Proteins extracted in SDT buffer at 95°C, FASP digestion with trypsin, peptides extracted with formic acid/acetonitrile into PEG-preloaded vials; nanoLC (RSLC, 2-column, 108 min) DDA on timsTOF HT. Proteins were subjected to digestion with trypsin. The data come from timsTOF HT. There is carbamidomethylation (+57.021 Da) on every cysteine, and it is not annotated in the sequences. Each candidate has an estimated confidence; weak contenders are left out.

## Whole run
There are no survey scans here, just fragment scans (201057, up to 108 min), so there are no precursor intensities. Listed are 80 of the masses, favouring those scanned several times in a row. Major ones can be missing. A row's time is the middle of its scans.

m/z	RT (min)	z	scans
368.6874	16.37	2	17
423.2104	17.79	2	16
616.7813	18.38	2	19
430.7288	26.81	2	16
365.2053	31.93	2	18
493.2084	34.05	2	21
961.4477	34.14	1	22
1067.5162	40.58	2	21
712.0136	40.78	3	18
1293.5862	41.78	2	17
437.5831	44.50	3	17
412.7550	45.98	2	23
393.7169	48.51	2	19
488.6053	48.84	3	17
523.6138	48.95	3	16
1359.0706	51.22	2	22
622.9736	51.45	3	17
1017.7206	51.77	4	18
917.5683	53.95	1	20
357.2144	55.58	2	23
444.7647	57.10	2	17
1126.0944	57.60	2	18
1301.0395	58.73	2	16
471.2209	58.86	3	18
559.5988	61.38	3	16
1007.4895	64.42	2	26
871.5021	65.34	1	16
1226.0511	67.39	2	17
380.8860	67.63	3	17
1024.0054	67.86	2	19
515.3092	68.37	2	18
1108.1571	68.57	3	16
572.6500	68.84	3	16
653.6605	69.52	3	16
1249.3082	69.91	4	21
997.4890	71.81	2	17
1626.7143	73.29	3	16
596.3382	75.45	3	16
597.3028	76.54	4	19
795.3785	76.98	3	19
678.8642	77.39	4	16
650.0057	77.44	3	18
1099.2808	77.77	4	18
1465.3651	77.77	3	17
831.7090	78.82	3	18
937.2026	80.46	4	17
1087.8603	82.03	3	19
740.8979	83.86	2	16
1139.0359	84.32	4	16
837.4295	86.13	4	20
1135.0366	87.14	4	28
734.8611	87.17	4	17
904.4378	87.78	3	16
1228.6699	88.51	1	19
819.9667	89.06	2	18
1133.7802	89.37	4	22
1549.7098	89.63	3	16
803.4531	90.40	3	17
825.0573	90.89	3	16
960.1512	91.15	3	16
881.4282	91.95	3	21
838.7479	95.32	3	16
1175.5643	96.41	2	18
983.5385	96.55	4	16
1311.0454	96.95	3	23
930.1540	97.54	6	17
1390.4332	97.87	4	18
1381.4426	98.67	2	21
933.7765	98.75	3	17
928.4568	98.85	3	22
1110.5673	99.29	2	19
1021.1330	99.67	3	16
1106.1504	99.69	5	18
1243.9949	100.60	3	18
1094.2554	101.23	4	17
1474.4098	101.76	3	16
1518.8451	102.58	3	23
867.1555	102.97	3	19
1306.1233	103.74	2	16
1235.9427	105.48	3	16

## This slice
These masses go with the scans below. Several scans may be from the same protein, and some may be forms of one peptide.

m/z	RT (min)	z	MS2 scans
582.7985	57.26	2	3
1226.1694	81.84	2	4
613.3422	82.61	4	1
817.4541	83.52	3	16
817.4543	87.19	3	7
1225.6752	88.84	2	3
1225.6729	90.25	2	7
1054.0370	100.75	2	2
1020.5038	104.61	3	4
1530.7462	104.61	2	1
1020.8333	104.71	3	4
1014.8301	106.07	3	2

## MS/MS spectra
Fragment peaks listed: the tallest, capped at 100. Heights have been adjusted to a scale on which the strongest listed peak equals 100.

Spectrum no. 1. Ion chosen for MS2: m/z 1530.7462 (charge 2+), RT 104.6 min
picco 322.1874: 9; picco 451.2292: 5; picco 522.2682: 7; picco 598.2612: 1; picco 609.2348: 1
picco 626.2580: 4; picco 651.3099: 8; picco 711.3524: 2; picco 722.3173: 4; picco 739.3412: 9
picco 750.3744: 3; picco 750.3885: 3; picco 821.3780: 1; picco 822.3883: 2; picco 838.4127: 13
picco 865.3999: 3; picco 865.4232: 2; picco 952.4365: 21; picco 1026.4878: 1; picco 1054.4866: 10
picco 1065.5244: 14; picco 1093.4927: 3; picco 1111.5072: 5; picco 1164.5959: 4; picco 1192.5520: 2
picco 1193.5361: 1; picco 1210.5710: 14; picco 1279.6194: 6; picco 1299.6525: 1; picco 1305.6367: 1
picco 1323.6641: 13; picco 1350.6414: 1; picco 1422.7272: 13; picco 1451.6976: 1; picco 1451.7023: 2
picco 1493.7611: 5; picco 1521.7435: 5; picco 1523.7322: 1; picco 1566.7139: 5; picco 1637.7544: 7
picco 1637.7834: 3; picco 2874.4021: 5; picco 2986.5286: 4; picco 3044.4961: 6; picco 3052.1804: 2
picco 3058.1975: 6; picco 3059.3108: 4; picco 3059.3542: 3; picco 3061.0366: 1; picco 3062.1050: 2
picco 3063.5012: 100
Peak identities:
322.1874: y2
451.2292: y3
522.2682: y4
651.3099: y5
750.3744: y6
865.3999: y7
952.4365: y8
1065.5244: y9
1164.5959: y10
1279.6194: y11
1350.6414: y12
1451.7023: y13
1566.7139: y14
1637.7544: y15
2874.4021: y26
626.2580: b5
739.3412: b6
838.4127: b7
1054.4866: b9
1111.5072: b10
1210.5710: b11
1323.6641: b12
1422.7272: b13
1493.7611: b14
609.2348: b5-NH3
722.3173: b6-NH3
821.3780: b7-NH3
1093.4927: b10-H2O
1192.5520: b11-H2O
1193.5361: b11-NH3
1305.6367: b12-H2O
598.2612: a5
1026.4878: a9
1521.7435: precursor-NH3^2+
822.3883: b7-NH3 iso1
Proposed sequence: ANYNYIVDTGVIVADTADVLSDVEAEFR selected as M+1
Probability correct: 99%
Protein: Baseplate protein J-like barrel domain-containing protein (A0A6M4B7M4, Pseudomonas phage Epa15)

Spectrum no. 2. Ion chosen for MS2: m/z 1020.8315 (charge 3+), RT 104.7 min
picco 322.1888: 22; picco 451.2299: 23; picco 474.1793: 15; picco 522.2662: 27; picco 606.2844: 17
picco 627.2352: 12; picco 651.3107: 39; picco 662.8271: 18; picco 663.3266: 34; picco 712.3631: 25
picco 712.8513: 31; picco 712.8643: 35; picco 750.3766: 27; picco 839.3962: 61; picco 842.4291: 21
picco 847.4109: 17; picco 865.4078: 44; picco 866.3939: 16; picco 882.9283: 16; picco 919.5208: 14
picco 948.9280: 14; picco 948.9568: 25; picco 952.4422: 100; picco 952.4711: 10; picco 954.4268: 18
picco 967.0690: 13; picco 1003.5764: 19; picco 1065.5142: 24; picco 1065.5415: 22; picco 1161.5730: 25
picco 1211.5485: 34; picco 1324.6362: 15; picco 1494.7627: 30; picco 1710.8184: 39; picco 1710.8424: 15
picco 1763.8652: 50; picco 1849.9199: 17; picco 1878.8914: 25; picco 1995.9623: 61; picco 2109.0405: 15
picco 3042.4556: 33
Peak identities:
322.1888: y2
451.2299: y3
522.2662: y4
651.3107: y5
750.3766: y6
865.4078: y7
952.4422: y8
1065.5142: y9
1849.9199: y17
627.2352: b5
839.3962: b7
954.4268: b8
1211.5485: b11
1324.6362: b12
1494.7627: b14
1710.8184: b16
1995.9623: b19
2109.0405: b20
847.4109: y7-H2O
1763.8652: b17-H2O
1878.8914: b18-H2O
Proposed sequence: AN[Deamidated]YNYIVDTGVIVADTADVLSDVEAEFR
Probability correct: 50%
Lower-ranked matches: ANYN[Deamidated]YIVDTGVIVADTADVLSDVEAEFR, 45%
Protein: Baseplate protein J-like barrel domain-containing protein (A0A6M4B7M4, Pseudomonas phage Epa15)

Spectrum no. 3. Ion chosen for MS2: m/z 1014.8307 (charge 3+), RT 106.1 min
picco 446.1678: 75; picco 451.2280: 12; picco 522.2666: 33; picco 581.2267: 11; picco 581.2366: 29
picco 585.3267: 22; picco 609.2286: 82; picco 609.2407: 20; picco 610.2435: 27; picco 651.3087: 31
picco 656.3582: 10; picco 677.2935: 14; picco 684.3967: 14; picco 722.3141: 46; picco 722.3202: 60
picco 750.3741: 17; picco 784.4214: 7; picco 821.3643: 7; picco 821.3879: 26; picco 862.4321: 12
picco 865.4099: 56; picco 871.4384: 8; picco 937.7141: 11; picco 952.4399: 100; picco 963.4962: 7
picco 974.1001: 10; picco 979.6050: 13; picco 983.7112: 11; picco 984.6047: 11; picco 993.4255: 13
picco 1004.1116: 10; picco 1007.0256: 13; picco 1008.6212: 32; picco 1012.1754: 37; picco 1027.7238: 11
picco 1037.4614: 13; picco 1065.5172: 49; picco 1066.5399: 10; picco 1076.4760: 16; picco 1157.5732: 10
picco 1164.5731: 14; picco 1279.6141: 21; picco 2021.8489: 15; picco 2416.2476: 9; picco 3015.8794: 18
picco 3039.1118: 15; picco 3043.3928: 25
Peak identities:
451.2280: y3
522.2666: y4
651.3087: y5
750.3741: y6
865.4099: y7
952.4399: y8
1065.5172: y9
1164.5731: y10
1279.6141: y11
446.1678: b4
609.2286: b5
722.3141: b6
821.3879: b7
1037.4614: b9
2416.2476: y23-H2O
1076.4760: b10-H2O
581.2366: a5
Proposed sequence: AN[Ammonia-loss]YNYIVDTGVIVADTADVLSDVEAEFR
Probability correct: 35%
Lower-ranked matches: ANYN[Ammonia-loss]YIVDTGVIVADTADVLSDVEAEFR, 35%; other, 30%
Protein: Baseplate protein J-like barrel domain-containing protein (A0A6M4B7M4, Pseudomonas phage Epa15), if the peptide is right

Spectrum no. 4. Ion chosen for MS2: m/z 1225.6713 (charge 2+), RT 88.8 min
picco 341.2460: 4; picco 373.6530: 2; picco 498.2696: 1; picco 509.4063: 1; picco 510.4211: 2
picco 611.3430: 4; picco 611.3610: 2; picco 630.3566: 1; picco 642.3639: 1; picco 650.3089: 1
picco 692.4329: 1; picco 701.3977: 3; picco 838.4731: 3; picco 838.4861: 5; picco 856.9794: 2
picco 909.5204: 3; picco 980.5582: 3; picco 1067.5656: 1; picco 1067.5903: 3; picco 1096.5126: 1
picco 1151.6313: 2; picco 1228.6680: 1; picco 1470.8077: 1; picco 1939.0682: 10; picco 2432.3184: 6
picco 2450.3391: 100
Peak identities:
630.3566: y6
701.3977: y7
1470.8077: y15
498.2696: b6
838.4861: b9
909.5204: b10
980.5582: b11
1067.5903: b12
2450.3391: precursor
Proposed sequence: AALGANINLAASTPQGSLVAAEAIAR
Probability correct: 90%
Protein: Baseplate protein J-like barrel domain-containing protein (A0A6M4B7M4, Pseudomonas phage Epa15)

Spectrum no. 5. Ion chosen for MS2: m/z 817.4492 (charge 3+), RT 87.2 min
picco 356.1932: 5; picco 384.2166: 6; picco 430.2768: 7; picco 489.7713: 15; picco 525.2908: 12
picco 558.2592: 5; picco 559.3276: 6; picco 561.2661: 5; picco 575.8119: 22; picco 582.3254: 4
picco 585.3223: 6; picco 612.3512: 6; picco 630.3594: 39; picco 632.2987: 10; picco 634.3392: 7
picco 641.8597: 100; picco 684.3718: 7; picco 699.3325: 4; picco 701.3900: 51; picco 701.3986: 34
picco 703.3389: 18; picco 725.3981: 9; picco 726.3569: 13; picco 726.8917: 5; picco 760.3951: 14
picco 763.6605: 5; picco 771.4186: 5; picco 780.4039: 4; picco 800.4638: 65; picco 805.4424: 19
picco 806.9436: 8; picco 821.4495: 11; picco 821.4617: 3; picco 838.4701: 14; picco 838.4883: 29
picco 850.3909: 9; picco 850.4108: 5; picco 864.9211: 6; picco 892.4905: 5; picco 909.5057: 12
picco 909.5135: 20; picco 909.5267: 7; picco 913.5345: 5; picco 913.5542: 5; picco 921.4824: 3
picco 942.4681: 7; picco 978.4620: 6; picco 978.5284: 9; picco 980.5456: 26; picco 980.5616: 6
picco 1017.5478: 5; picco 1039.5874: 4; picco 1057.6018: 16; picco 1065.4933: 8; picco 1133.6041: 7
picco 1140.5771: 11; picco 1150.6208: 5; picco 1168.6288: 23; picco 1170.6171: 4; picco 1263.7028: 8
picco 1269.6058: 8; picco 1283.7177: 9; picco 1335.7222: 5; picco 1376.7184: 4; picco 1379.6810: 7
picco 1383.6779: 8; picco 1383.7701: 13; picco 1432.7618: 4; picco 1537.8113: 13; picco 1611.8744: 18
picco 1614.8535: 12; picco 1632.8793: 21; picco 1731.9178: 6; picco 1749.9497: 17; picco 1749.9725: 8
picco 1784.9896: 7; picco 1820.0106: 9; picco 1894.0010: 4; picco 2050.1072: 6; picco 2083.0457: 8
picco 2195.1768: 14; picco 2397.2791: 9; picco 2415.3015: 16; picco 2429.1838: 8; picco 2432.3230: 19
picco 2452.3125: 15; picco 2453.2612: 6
Same neutral mass as scan 4, at another charge, but 2 min earlier. The peaks in common include that scan's b9, b10, b11, y6 and y7.
Peak identities:
430.2768: y4
559.3276: y5
630.3594: y6
701.3900: y7
800.4638: y8
913.5542: y9
1057.6018: y11
641.8597: y13^2+
1383.7701: y14
771.4186: y16^2+
806.9436: y17^2+
2195.1768: y23
384.2166: b5
725.3981: b8
838.4701: b9
909.5135: b10
980.5456: b11
1168.6288: b13
1537.8113: b17
1749.9497: b19
612.3512: y6-H2O
684.3718: y7-NH3
1039.5874: y11-H2O
726.8917: y15-H2O^2+
2050.1072: y21-NH3
821.4495: b9-NH3
892.4905: b10-NH3
1150.6208: b13-H2O
1376.7184: b15-NH3
1432.7618: b16-H2O
1632.8793: b18-H2O
1731.9178: b19-H2O
356.1932: internal LGAN
582.3254: internal PQGSLV
Proposed sequence: AALGANINLAASTPQGSLVAAEAIAR
Probability correct: 99%
Protein: Baseplate protein J-like barrel domain-containing protein (A0A6M4B7M4, Pseudomonas phage Epa15)

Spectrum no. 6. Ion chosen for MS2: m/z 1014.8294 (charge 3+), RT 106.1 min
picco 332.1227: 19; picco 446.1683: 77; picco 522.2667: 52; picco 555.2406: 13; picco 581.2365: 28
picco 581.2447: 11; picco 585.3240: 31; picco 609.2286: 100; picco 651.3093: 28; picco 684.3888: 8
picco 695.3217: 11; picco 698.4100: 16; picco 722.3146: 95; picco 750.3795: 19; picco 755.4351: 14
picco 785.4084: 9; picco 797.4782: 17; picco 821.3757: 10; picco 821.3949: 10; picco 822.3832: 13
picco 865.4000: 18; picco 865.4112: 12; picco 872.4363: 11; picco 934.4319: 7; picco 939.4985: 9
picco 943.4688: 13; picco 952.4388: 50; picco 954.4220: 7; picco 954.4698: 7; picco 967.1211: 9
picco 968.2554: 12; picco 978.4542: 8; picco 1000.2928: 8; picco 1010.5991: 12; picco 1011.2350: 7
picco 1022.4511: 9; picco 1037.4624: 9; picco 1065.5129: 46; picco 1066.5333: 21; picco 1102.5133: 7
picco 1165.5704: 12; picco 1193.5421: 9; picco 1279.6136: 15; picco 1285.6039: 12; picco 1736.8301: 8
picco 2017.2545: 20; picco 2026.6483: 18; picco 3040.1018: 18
Peak identities:
522.2667: y4
651.3093: y5
750.3795: y6
865.4000: y7
952.4388: y8
1065.5129: y9
1279.6136: y11
1736.8301: y16
332.1227: b3
446.1683: b4
609.2286: b5
722.3146: b6
821.3757: b7
1037.4624: b9
1193.5421: b11
934.4319: y8-H2O
581.2365: a5
Proposed sequence: AN[Ammonia-loss]YNYIVDTGVIVADTADVLSDVEAEFR
Probability correct: 55%
Lower-ranked matches: ANYN[Ammonia-loss]YIVDTGVIVADTADVLSDVEAEFR, 15%; other, 30%
Protein: Baseplate protein J-like barrel domain-containing protein (A0A6M4B7M4, Pseudomonas phage Epa15), if the peptide is right

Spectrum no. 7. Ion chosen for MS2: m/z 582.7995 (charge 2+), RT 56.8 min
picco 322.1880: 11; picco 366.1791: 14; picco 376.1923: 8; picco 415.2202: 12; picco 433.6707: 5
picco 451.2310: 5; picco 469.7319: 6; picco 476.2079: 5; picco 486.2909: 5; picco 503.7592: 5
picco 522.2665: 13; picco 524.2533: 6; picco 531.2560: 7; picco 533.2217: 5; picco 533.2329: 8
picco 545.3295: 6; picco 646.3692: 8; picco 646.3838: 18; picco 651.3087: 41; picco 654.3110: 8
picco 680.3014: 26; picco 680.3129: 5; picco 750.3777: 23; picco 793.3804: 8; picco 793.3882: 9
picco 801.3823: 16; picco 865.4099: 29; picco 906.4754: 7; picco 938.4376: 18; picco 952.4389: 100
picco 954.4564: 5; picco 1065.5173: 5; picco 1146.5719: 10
Peak identities:
322.1880: y2
451.2310: y3
522.2665: y4
651.3087: y5
750.3777: y6
865.4099: y7
952.4389: y8
1065.5173: y9
415.2202: b4
524.2533: y9-H2O^2+
Proposed sequence: VLSDVEAEFR
Probability correct: 99%
Protein: Baseplate protein J-like barrel domain-containing protein (A0A6M4B7M4, Pseudomonas phage Epa15)

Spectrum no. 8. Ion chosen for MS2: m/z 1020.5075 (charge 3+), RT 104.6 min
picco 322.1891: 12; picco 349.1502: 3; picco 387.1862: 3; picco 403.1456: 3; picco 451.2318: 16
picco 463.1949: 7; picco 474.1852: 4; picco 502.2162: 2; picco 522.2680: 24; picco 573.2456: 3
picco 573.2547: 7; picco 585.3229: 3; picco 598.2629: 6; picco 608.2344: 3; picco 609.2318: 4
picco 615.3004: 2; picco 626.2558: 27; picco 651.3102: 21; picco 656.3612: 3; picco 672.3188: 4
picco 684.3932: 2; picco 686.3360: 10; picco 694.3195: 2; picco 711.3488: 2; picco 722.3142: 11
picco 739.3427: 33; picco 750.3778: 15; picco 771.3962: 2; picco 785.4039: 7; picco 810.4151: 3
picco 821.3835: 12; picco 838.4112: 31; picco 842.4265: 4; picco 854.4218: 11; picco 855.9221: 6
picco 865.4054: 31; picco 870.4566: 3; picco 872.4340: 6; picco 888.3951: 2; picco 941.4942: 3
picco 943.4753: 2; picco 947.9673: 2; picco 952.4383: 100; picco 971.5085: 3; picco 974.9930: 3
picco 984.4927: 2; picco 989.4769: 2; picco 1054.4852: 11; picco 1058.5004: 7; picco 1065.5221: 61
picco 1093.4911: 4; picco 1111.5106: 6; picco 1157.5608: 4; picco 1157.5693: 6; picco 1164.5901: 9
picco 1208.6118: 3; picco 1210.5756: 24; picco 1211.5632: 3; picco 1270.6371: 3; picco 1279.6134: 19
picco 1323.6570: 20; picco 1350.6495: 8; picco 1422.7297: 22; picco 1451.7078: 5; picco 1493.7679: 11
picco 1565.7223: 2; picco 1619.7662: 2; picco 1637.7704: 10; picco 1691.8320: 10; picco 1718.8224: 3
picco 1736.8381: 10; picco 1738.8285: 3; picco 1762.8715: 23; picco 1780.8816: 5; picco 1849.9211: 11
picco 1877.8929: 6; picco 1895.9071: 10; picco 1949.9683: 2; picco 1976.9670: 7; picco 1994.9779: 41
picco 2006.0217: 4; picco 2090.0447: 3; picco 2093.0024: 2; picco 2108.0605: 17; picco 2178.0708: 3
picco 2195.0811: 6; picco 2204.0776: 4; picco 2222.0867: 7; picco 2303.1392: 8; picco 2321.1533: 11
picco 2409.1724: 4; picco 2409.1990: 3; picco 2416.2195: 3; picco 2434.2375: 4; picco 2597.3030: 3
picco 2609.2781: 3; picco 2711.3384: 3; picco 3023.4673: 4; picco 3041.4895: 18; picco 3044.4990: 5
Against scan 7, the neutral mass is about 1894.92 Da heavier. Recurring here: scan 7's y2, y3, y4, y5, y6, y7, y8 and y9.
Peak identities:
322.1891: y2
451.2318: y3
522.2680: y4
651.3102: y5
750.3778: y6
865.4054: y7
952.4383: y8
1065.5221: y9
1164.5901: y10
1279.6134: y11
1350.6495: y12
1451.7078: y13
1637.7704: y15
1736.8381: y16
1849.9211: y17
974.9930: y18^2+
2006.0217: y19
2222.0867: y21
2321.1533: y22
2434.2375: y23
2597.3030: y24
2711.3384: y25
349.1502: b3
463.1949: b4
626.2558: b5
739.3427: b6
838.4112: b7
1054.4852: b9
1111.5106: b10
1210.5756: b11
1323.6570: b12
1422.7297: b13
1493.7679: b14
1780.8816: b17
1895.9071: b18
1994.9779: b19
2108.0605: b20
2195.0811: b21
2409.1724: b23
2609.2781: b25
1619.7662: y15-H2O
1718.8224: y16-H2O
2204.0776: y21-H2O
2303.1392: y22-H2O
2416.2195: y23-H2O
1208.6118: y23-H2O^2+
609.2318: b5-NH3
722.3142: b6-NH3
821.3835: b7-NH3
1093.4911: b10-H2O
1691.8320: b16-H2O
1762.8715: b17-H2O
1877.8929: b18-H2O
1976.9670: b19-H2O
2090.0447: b20-H2O
2178.0708: b21-NH3
598.2629: a5
711.3488: a6
810.4151: a7
387.1862: internal VADT
403.1456: internal DTAD
Proposed sequence: ANYNYIVDTGVIVADTADVLSDVEAEFR
Probability correct: 99%
Protein: Baseplate protein J-like barrel domain-containing protein (A0A6M4B7M4, Pseudomonas phage Epa15)

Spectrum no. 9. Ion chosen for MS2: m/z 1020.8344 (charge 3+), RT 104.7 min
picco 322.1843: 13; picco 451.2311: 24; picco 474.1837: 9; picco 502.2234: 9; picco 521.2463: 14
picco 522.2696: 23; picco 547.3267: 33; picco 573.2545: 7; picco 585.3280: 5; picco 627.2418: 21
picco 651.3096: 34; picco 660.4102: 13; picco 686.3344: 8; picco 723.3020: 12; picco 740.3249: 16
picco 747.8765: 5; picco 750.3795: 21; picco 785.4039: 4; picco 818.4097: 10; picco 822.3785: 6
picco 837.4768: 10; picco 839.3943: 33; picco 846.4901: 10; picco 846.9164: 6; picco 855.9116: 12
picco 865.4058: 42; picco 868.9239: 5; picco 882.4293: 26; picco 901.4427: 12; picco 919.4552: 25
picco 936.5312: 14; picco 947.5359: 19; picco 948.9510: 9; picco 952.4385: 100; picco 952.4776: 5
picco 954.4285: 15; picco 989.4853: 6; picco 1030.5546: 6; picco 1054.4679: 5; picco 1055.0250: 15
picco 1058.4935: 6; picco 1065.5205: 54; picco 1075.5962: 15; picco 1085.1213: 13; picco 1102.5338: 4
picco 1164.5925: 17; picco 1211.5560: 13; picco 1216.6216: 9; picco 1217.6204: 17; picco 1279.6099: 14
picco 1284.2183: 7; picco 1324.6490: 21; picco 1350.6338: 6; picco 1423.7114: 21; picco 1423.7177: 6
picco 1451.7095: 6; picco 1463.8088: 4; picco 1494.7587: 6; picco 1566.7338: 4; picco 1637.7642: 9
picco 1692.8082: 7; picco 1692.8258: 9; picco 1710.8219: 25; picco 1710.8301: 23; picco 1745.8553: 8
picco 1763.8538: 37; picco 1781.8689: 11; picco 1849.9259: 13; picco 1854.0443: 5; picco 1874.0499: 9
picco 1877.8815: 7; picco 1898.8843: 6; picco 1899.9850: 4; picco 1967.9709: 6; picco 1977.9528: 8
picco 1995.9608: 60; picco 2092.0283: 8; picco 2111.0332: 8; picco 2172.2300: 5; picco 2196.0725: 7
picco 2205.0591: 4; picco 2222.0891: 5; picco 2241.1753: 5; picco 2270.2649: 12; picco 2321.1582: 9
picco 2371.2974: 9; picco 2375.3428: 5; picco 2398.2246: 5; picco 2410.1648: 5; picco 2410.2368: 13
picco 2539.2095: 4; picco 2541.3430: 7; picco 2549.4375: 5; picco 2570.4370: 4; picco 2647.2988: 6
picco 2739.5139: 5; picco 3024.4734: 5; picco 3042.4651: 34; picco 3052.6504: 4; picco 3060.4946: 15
Peak identities:
322.1843: y2
451.2311: y3
522.2696: y4
651.3096: y5
750.3795: y6
865.4058: y7
952.4385: y8
1065.5205: y9
1164.5925: y10
1279.6099: y11
1451.7095: y13
1566.7338: y14
1637.7642: y15
868.9239: y16^2+
1849.9259: y17
2222.0891: y21
2321.1582: y22
1217.6204: y23^2+
627.2418: b5
740.3249: b6
839.3943: b7
954.4285: b8
1211.5560: b11
1324.6490: b12
1423.7114: b13
1494.7587: b14
1710.8219: b16
1781.8689: b17
1995.9608: b19
2196.0725: b21
2410.1648: b23
2539.2095: b24
2205.0591: y21-NH3
1102.5338: y21-H2O^2+
723.3020: b6-NH3
822.3785: b7-NH3
1692.8082: b16-H2O
1763.8538: b17-H2O
1977.9528: b19-H2O
2092.0283: b20-NH3
1967.9709: a19
Proposed sequence: ANYN[Deamidated]YIVDTGVIVADTADVLSDVEAEFR
Probability correct: 50%
Lower-ranked matches: AN[Deamidated]YNYIVDTGVIVADTADVLSDVEAEFR, 45%
Protein: Baseplate protein J-like barrel domain-containing protein (A0A6M4B7M4, Pseudomonas phage Epa15)

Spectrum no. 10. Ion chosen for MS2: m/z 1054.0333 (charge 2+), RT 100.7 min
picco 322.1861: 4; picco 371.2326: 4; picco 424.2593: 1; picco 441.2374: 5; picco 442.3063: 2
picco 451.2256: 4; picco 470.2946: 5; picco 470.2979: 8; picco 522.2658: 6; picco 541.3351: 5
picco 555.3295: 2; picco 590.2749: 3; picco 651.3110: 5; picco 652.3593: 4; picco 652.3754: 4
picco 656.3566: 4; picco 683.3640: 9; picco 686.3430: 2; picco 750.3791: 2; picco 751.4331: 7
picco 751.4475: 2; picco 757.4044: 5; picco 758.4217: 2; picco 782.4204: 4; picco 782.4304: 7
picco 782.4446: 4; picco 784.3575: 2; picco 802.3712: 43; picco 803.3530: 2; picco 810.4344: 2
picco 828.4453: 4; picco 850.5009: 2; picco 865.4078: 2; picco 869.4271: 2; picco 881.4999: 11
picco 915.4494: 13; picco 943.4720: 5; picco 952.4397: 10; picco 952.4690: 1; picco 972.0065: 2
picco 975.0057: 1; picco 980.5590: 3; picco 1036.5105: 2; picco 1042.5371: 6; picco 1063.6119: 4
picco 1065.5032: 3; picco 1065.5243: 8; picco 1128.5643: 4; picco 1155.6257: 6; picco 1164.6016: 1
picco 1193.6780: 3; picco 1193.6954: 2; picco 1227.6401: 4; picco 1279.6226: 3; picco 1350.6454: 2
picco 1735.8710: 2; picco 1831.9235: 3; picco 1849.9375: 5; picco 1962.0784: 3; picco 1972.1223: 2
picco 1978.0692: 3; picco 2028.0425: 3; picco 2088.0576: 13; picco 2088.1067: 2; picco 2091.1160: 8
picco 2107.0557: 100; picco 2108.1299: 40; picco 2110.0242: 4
Relative to scan 7, this peptide measures about 942.47 Da heavier. The peaks in common include scan 7's y2, y3, y4, y5, y6, y7, y8 and y9.
Peak identities:
322.1861: y2
451.2256: y3
522.2658: y4
651.3110: y5
750.3791: y6
865.4078: y7
952.4397: y8
1065.5243: y9
1164.6016: y10
1279.6226: y11
1350.6454: y12
1849.9375: y17
975.0057: y18^2+
371.2326: b4
470.2979: b5
541.3351: b6
656.3566: b7
757.4044: b8
828.4453: b9
943.4720: b10
1042.5371: b11
1155.6257: b12
1831.9235: y17-H2O
810.4344: b9-H2O
442.3063: a5
2107.0557: precursor
Proposed sequence: TGVIVADTADVLSDVEAEFR
Probability correct: 99%
Protein: Baseplate protein J-like barrel domain-containing protein (A0A6M4B7M4, Pseudomonas phage Epa15)

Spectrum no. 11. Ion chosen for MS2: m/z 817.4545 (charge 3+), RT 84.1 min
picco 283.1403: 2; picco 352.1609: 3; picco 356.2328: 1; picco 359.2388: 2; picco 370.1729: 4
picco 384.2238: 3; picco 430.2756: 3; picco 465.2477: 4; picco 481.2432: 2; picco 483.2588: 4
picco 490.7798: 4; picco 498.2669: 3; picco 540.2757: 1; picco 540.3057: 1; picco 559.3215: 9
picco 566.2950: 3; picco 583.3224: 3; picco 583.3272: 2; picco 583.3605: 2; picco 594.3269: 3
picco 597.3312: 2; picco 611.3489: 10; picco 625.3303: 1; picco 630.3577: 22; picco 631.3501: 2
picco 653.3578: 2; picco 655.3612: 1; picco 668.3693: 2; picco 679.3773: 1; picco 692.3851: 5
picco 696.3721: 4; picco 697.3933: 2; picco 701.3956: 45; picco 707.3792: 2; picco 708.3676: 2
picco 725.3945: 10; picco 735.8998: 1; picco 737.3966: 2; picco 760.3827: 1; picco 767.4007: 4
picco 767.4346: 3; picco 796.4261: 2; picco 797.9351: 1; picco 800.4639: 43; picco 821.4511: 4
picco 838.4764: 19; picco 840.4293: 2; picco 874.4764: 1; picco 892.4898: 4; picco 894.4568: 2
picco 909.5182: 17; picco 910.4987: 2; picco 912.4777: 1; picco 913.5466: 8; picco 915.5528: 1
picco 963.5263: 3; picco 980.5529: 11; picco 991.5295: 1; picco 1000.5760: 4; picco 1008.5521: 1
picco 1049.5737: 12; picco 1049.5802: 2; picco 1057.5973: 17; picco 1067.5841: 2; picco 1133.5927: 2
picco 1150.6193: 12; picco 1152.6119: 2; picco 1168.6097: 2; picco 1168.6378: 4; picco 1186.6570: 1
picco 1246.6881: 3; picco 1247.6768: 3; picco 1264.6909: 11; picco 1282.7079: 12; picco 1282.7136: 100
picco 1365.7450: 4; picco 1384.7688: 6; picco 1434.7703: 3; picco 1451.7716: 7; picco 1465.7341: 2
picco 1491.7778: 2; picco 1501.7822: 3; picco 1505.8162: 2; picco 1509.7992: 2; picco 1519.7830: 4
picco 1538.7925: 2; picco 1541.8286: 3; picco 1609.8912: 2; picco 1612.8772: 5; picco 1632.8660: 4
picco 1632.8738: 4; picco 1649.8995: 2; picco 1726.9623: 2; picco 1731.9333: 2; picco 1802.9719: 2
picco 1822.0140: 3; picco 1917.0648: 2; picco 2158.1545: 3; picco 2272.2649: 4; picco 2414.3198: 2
Same neutral mass as scan 4, at another charge, but 5 min earlier. Recurring here: scan 4's b6, b9, b10, b11, b12, y6 and y7.
Peak identities:
359.2388: y3
430.2756: y4
559.3215: y5
630.3577: y6
701.3956: y7
800.4639: y8
913.5466: y9
1000.5760: y10
1057.5973: y11
1282.7136: y13
692.3851: y14^2+
735.8998: y15^2+
1541.8286: y16
1612.8772: y17
384.2238: b5
498.2669: b6
611.3489: b7
725.3945: b8
838.4764: b9
909.5182: b10
980.5529: b11
1067.5841: b12
1168.6378: b13
1264.6909: y13-H2O
1365.7450: y14-H2O
797.9351: y17-H2O^2+
481.2432: b6-NH3
594.3269: b7-NH3
707.3792: b8-H2O
708.3676: b8-NH3
821.4511: b9-NH3
892.4898: b10-NH3
963.5263: b11-NH3
1049.5737: b12-H2O
1150.6193: b13-H2O
1247.6768: b14-H2O
1519.7830: b17-H2O
1632.8738: b18-H2O
1731.9333: b19-H2O
1802.9719: b20-H2O
583.3605: a7
283.1403: internal PQG
370.1729: internal PQGS
483.2588: internal PQGSL
Proposed sequence: AALGANINLAASTPQGSLVAAEAIAR
Probability correct: 99%
Protein: Baseplate protein J-like barrel domain-containing protein (A0A6M4B7M4, Pseudomonas phage Epa15)

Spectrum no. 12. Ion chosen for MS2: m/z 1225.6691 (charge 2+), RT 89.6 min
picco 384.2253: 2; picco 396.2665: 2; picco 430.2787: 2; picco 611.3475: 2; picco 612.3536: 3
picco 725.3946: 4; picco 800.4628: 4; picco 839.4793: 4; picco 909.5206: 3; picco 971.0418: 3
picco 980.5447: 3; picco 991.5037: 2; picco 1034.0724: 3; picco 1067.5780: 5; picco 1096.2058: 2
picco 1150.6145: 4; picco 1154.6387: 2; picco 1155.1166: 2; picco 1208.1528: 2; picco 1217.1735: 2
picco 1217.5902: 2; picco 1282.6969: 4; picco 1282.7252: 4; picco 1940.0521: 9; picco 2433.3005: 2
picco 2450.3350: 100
The same neutral mass as scan 5, in a different charge state, but 2 min later. Shared peaks include scan 5's b5, b8, b10, b11, y4 and y8.
Peak identities:
430.2787: y4
800.4628: y8
1282.7252: y13
1034.0724: y21^2+
1154.6387: y24^2+
384.2253: b5
611.3475: b7
725.3946: b8
909.5206: b10
980.5447: b11
1067.5780: b12
612.3536: y6-H2O
1150.6145: b13-H2O
1217.1735: precursor-NH3^2+
2450.3350: precursor
Proposed sequence: AALGANINLAASTPQGSLVAAEAIAR
Probability correct: 90%
Protein: Baseplate protein J-like barrel domain-containing protein (A0A6M4B7M4, Pseudomonas phage Epa15)

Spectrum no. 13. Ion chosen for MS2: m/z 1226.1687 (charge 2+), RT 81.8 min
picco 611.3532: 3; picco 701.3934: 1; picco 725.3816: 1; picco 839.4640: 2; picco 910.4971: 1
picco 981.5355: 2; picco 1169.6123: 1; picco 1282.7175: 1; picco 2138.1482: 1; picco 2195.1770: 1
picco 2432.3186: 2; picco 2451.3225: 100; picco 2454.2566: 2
Peak identities:
701.3934: y7
1282.7175: y13
611.3532: b7
839.4640: b9
910.4971: b10
981.5355: b11
1169.6123: b13
2451.3225: precursor
Proposed sequence: AALGANIN[Deamidated]LAASTPQGSLVAAEAIAR
Probability correct: 45%
Lower-ranked matches: other, 55%
Protein: Baseplate protein J-like barrel domain-containing protein (A0A6M4B7M4, Pseudomonas phage Epa15), if the peptide is right

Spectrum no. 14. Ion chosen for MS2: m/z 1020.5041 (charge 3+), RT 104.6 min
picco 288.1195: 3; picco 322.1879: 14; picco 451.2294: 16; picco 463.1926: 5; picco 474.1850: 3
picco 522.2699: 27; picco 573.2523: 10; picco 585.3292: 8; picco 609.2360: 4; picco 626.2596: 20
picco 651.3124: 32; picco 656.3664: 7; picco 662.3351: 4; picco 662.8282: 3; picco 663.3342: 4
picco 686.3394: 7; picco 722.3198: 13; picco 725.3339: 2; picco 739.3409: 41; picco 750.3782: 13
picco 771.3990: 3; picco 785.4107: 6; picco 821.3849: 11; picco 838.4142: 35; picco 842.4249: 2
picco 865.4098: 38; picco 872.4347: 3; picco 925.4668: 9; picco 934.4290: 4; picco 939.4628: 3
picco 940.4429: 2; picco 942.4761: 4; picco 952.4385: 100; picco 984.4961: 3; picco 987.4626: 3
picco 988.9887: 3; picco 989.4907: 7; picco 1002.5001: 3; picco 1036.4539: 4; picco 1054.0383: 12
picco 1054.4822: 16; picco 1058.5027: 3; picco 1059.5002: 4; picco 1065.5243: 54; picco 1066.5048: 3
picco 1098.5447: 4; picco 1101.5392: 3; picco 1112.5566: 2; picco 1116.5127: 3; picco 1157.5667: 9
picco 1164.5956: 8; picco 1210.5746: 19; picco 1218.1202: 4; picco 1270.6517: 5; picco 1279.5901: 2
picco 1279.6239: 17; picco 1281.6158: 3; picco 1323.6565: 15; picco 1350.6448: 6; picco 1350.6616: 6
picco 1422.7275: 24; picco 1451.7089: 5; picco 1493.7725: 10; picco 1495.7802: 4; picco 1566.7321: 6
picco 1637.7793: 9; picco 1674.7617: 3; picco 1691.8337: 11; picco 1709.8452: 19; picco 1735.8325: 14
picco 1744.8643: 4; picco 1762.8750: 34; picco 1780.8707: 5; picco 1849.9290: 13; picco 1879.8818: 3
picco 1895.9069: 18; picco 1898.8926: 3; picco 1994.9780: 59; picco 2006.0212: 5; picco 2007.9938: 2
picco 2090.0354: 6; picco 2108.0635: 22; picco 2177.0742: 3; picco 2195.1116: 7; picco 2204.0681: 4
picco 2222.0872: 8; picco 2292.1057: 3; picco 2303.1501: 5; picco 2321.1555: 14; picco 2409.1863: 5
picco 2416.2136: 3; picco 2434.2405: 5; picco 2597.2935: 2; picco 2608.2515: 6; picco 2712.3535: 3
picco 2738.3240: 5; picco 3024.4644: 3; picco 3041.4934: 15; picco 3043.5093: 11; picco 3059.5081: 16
Same precursor as scan 8 and at about the same time. Shared peaks include scan 8's y13, y15, y17, y19, y21, y22, y23 and y24.
Peak identities:
322.1879: y2
451.2294: y3
522.2699: y4
651.3124: y5
750.3782: y6
865.4098: y7
952.4385: y8
1065.5243: y9
1164.5956: y10
1279.6239: y11
1350.6616: y12
1451.7089: y13
1566.7321: y14
1637.7793: y15
1849.9290: y17
925.4668: y17^2+
2006.0212: y19
1054.0383: y20^2+
2222.0872: y21
2321.1555: y22
2434.2405: y23
2597.2935: y24
463.1926: b4
626.2596: b5
739.3409: b6
838.4142: b7
1054.4822: b9
1210.5746: b11
1323.6565: b12
1422.7275: b13
1493.7725: b14
1709.8452: b16
1780.8707: b17
1895.9069: b18
1994.9780: b19
2108.0635: b20
2195.1116: b21
2409.1863: b23
2738.3240: b26
934.4290: y8-H2O
2204.0681: y21-H2O
2303.1501: y22-H2O
2416.2136: y23-H2O
609.2360: b5-NH3
722.3198: b6-NH3
821.3849: b7-NH3
1691.8337: b16-H2O
1762.8750: b17-H2O
2090.0354: b20-H2O
2177.0742: b21-H2O
2292.1057: b22-H2O
3059.5081: precursor
288.1195: internal ADT
Proposed sequence: ANYNYIVDTGVIVADTADVLSDVEAEFR
Probability correct: 99%
Protein: Baseplate protein J-like barrel domain-containing protein (A0A6M4B7M4, Pseudomonas phage Epa15)

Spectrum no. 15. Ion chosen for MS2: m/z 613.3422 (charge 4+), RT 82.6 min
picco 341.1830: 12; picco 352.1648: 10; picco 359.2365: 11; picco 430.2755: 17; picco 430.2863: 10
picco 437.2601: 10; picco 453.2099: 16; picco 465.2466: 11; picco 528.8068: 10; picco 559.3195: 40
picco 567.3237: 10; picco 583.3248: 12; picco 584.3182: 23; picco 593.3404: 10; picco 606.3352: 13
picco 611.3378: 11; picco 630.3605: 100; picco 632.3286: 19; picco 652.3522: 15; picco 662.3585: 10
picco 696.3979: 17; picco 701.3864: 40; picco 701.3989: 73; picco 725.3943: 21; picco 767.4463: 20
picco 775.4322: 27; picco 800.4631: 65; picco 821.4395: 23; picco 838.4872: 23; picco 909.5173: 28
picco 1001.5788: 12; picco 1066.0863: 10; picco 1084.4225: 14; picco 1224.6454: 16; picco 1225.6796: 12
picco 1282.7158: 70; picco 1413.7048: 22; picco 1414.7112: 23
The same neutral mass as scan 11, in a different charge state. Recurring here: that scan's b10, y3, y4, y5, y6, y7, y8 and y13.
Peak identities:
359.2365: y3
430.2755: y4
559.3195: y5
630.3605: y6
701.3989: y7
800.4631: y8
593.3404: y12^2+
1282.7158: y13
725.3943: b8
838.4872: b9
909.5173: b10
584.3182: y12-H2O^2+
821.4395: b9-NH3
1225.6796: precursor^2+
Proposed sequence: AALGANINLAASTPQGSLVAAEAIAR
Probability correct: 90%
Protein: Baseplate protein J-like barrel domain-containing protein (A0A6M4B7M4, Pseudomonas phage Epa15)

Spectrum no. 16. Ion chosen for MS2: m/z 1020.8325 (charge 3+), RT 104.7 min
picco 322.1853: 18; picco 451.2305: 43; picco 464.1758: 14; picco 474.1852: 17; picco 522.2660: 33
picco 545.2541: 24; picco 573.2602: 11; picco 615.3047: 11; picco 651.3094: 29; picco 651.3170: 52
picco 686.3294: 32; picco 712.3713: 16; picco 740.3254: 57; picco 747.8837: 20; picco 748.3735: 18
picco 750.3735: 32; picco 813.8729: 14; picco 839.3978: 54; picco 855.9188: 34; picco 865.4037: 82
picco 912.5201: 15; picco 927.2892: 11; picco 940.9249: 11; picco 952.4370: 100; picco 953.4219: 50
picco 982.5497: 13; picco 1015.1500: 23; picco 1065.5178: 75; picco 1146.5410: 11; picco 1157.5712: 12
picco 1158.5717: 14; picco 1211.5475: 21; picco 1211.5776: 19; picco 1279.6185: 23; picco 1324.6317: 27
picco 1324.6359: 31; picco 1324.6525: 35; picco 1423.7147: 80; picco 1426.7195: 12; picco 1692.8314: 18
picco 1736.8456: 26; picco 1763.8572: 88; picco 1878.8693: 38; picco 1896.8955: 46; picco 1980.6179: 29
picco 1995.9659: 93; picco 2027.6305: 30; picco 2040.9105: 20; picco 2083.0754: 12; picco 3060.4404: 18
Peak identities:
322.1853: y2
451.2305: y3
522.2660: y4
651.3094: y5
750.3735: y6
865.4037: y7
952.4370: y8
1065.5178: y9
1279.6185: y11
1736.8456: y16
464.1758: b4
740.3254: b6
839.3978: b7
1211.5475: b11
1324.6359: b12
1423.7147: b13
1896.8955: b18
1995.9659: b19
1692.8314: b16-H2O
1763.8572: b17-H2O
1878.8693: b18-H2O
1015.1500: precursor-NH3^3+
Proposed sequence: AN[Deamidated]YNYIVDTGVIVADTADVLSDVEAEFR
Probability correct: 50%
Lower-ranked matches: ANYN[Deamidated]YIVDTGVIVADTADVLSDVEAEFR, 50%
Protein: Baseplate protein J-like barrel domain-containing protein (A0A6M4B7M4, Pseudomonas phage Epa15)

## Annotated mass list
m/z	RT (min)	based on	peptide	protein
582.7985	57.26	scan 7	VLSDVEAEFR	Baseplate protein J-like barrel domain-containing protein (A0A6M4B7M4)
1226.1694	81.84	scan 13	AALGANIN[Deamidated]LAASTPQGSLVAAEAIAR (only a guess)	Baseplate protein J-like barrel domain-containing protein (A0A6M4B7M4), if the peptide is right
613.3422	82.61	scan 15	AALGANINLAASTPQGSLVAAEAIAR	Baseplate protein J-like barrel domain-containing protein (A0A6M4B7M4)
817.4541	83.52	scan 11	AALGANINLAASTPQGSLVAAEAIAR	Baseplate protein J-like barrel domain-containing protein (A0A6M4B7M4)
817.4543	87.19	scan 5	AALGANINLAASTPQGSLVAAEAIAR	Baseplate protein J-like barrel domain-containing protein (A0A6M4B7M4)
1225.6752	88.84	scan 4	AALGANINLAASTPQGSLVAAEAIAR	Baseplate protein J-like barrel domain-containing protein (A0A6M4B7M4)
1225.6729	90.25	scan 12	AALGANINLAASTPQGSLVAAEAIAR	Baseplate protein J-like barrel domain-containing protein (A0A6M4B7M4)
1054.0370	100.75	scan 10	TGVIVADTADVLSDVEAEFR	Baseplate protein J-like barrel domain-containing protein (A0A6M4B7M4)
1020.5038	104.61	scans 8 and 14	ANYNYIVDTGVIVADTADVLSDVEAEFR	Baseplate protein J-like barrel domain-containing protein (A0A6M4B7M4)
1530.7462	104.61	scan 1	ANYNYIVDTGVIVADTADVLSDVEAEFR selected as M+1	Baseplate protein J-like barrel domain-containing protein (A0A6M4B7M4)
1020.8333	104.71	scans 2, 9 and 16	ANYN[Deamidated]YIVDTGVIVADTADVLSDVEAEFR (site uncertain)	Baseplate protein J-like barrel domain-containing protein (A0A6M4B7M4)
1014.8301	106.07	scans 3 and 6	AN[Ammonia-loss]YNYIVDTGVIVADTADVLSDVEAEFR (uncertain)	Baseplate protein J-like barrel domain-containing protein (A0A6M4B7M4), if the peptide is right

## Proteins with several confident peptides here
- Scans 1, 2, 4, 5, 7, 8, 9, 10, 11, 12, 14, 15 and 16: 4 peptides of Baseplate protein J-like barrel domain-containing protein (A0A6M4B7M4, Pseudomonas phage Epa15). These scans cover residues 2-55 of its 417 residues. Scans 3, 6 and 13 may belong here too.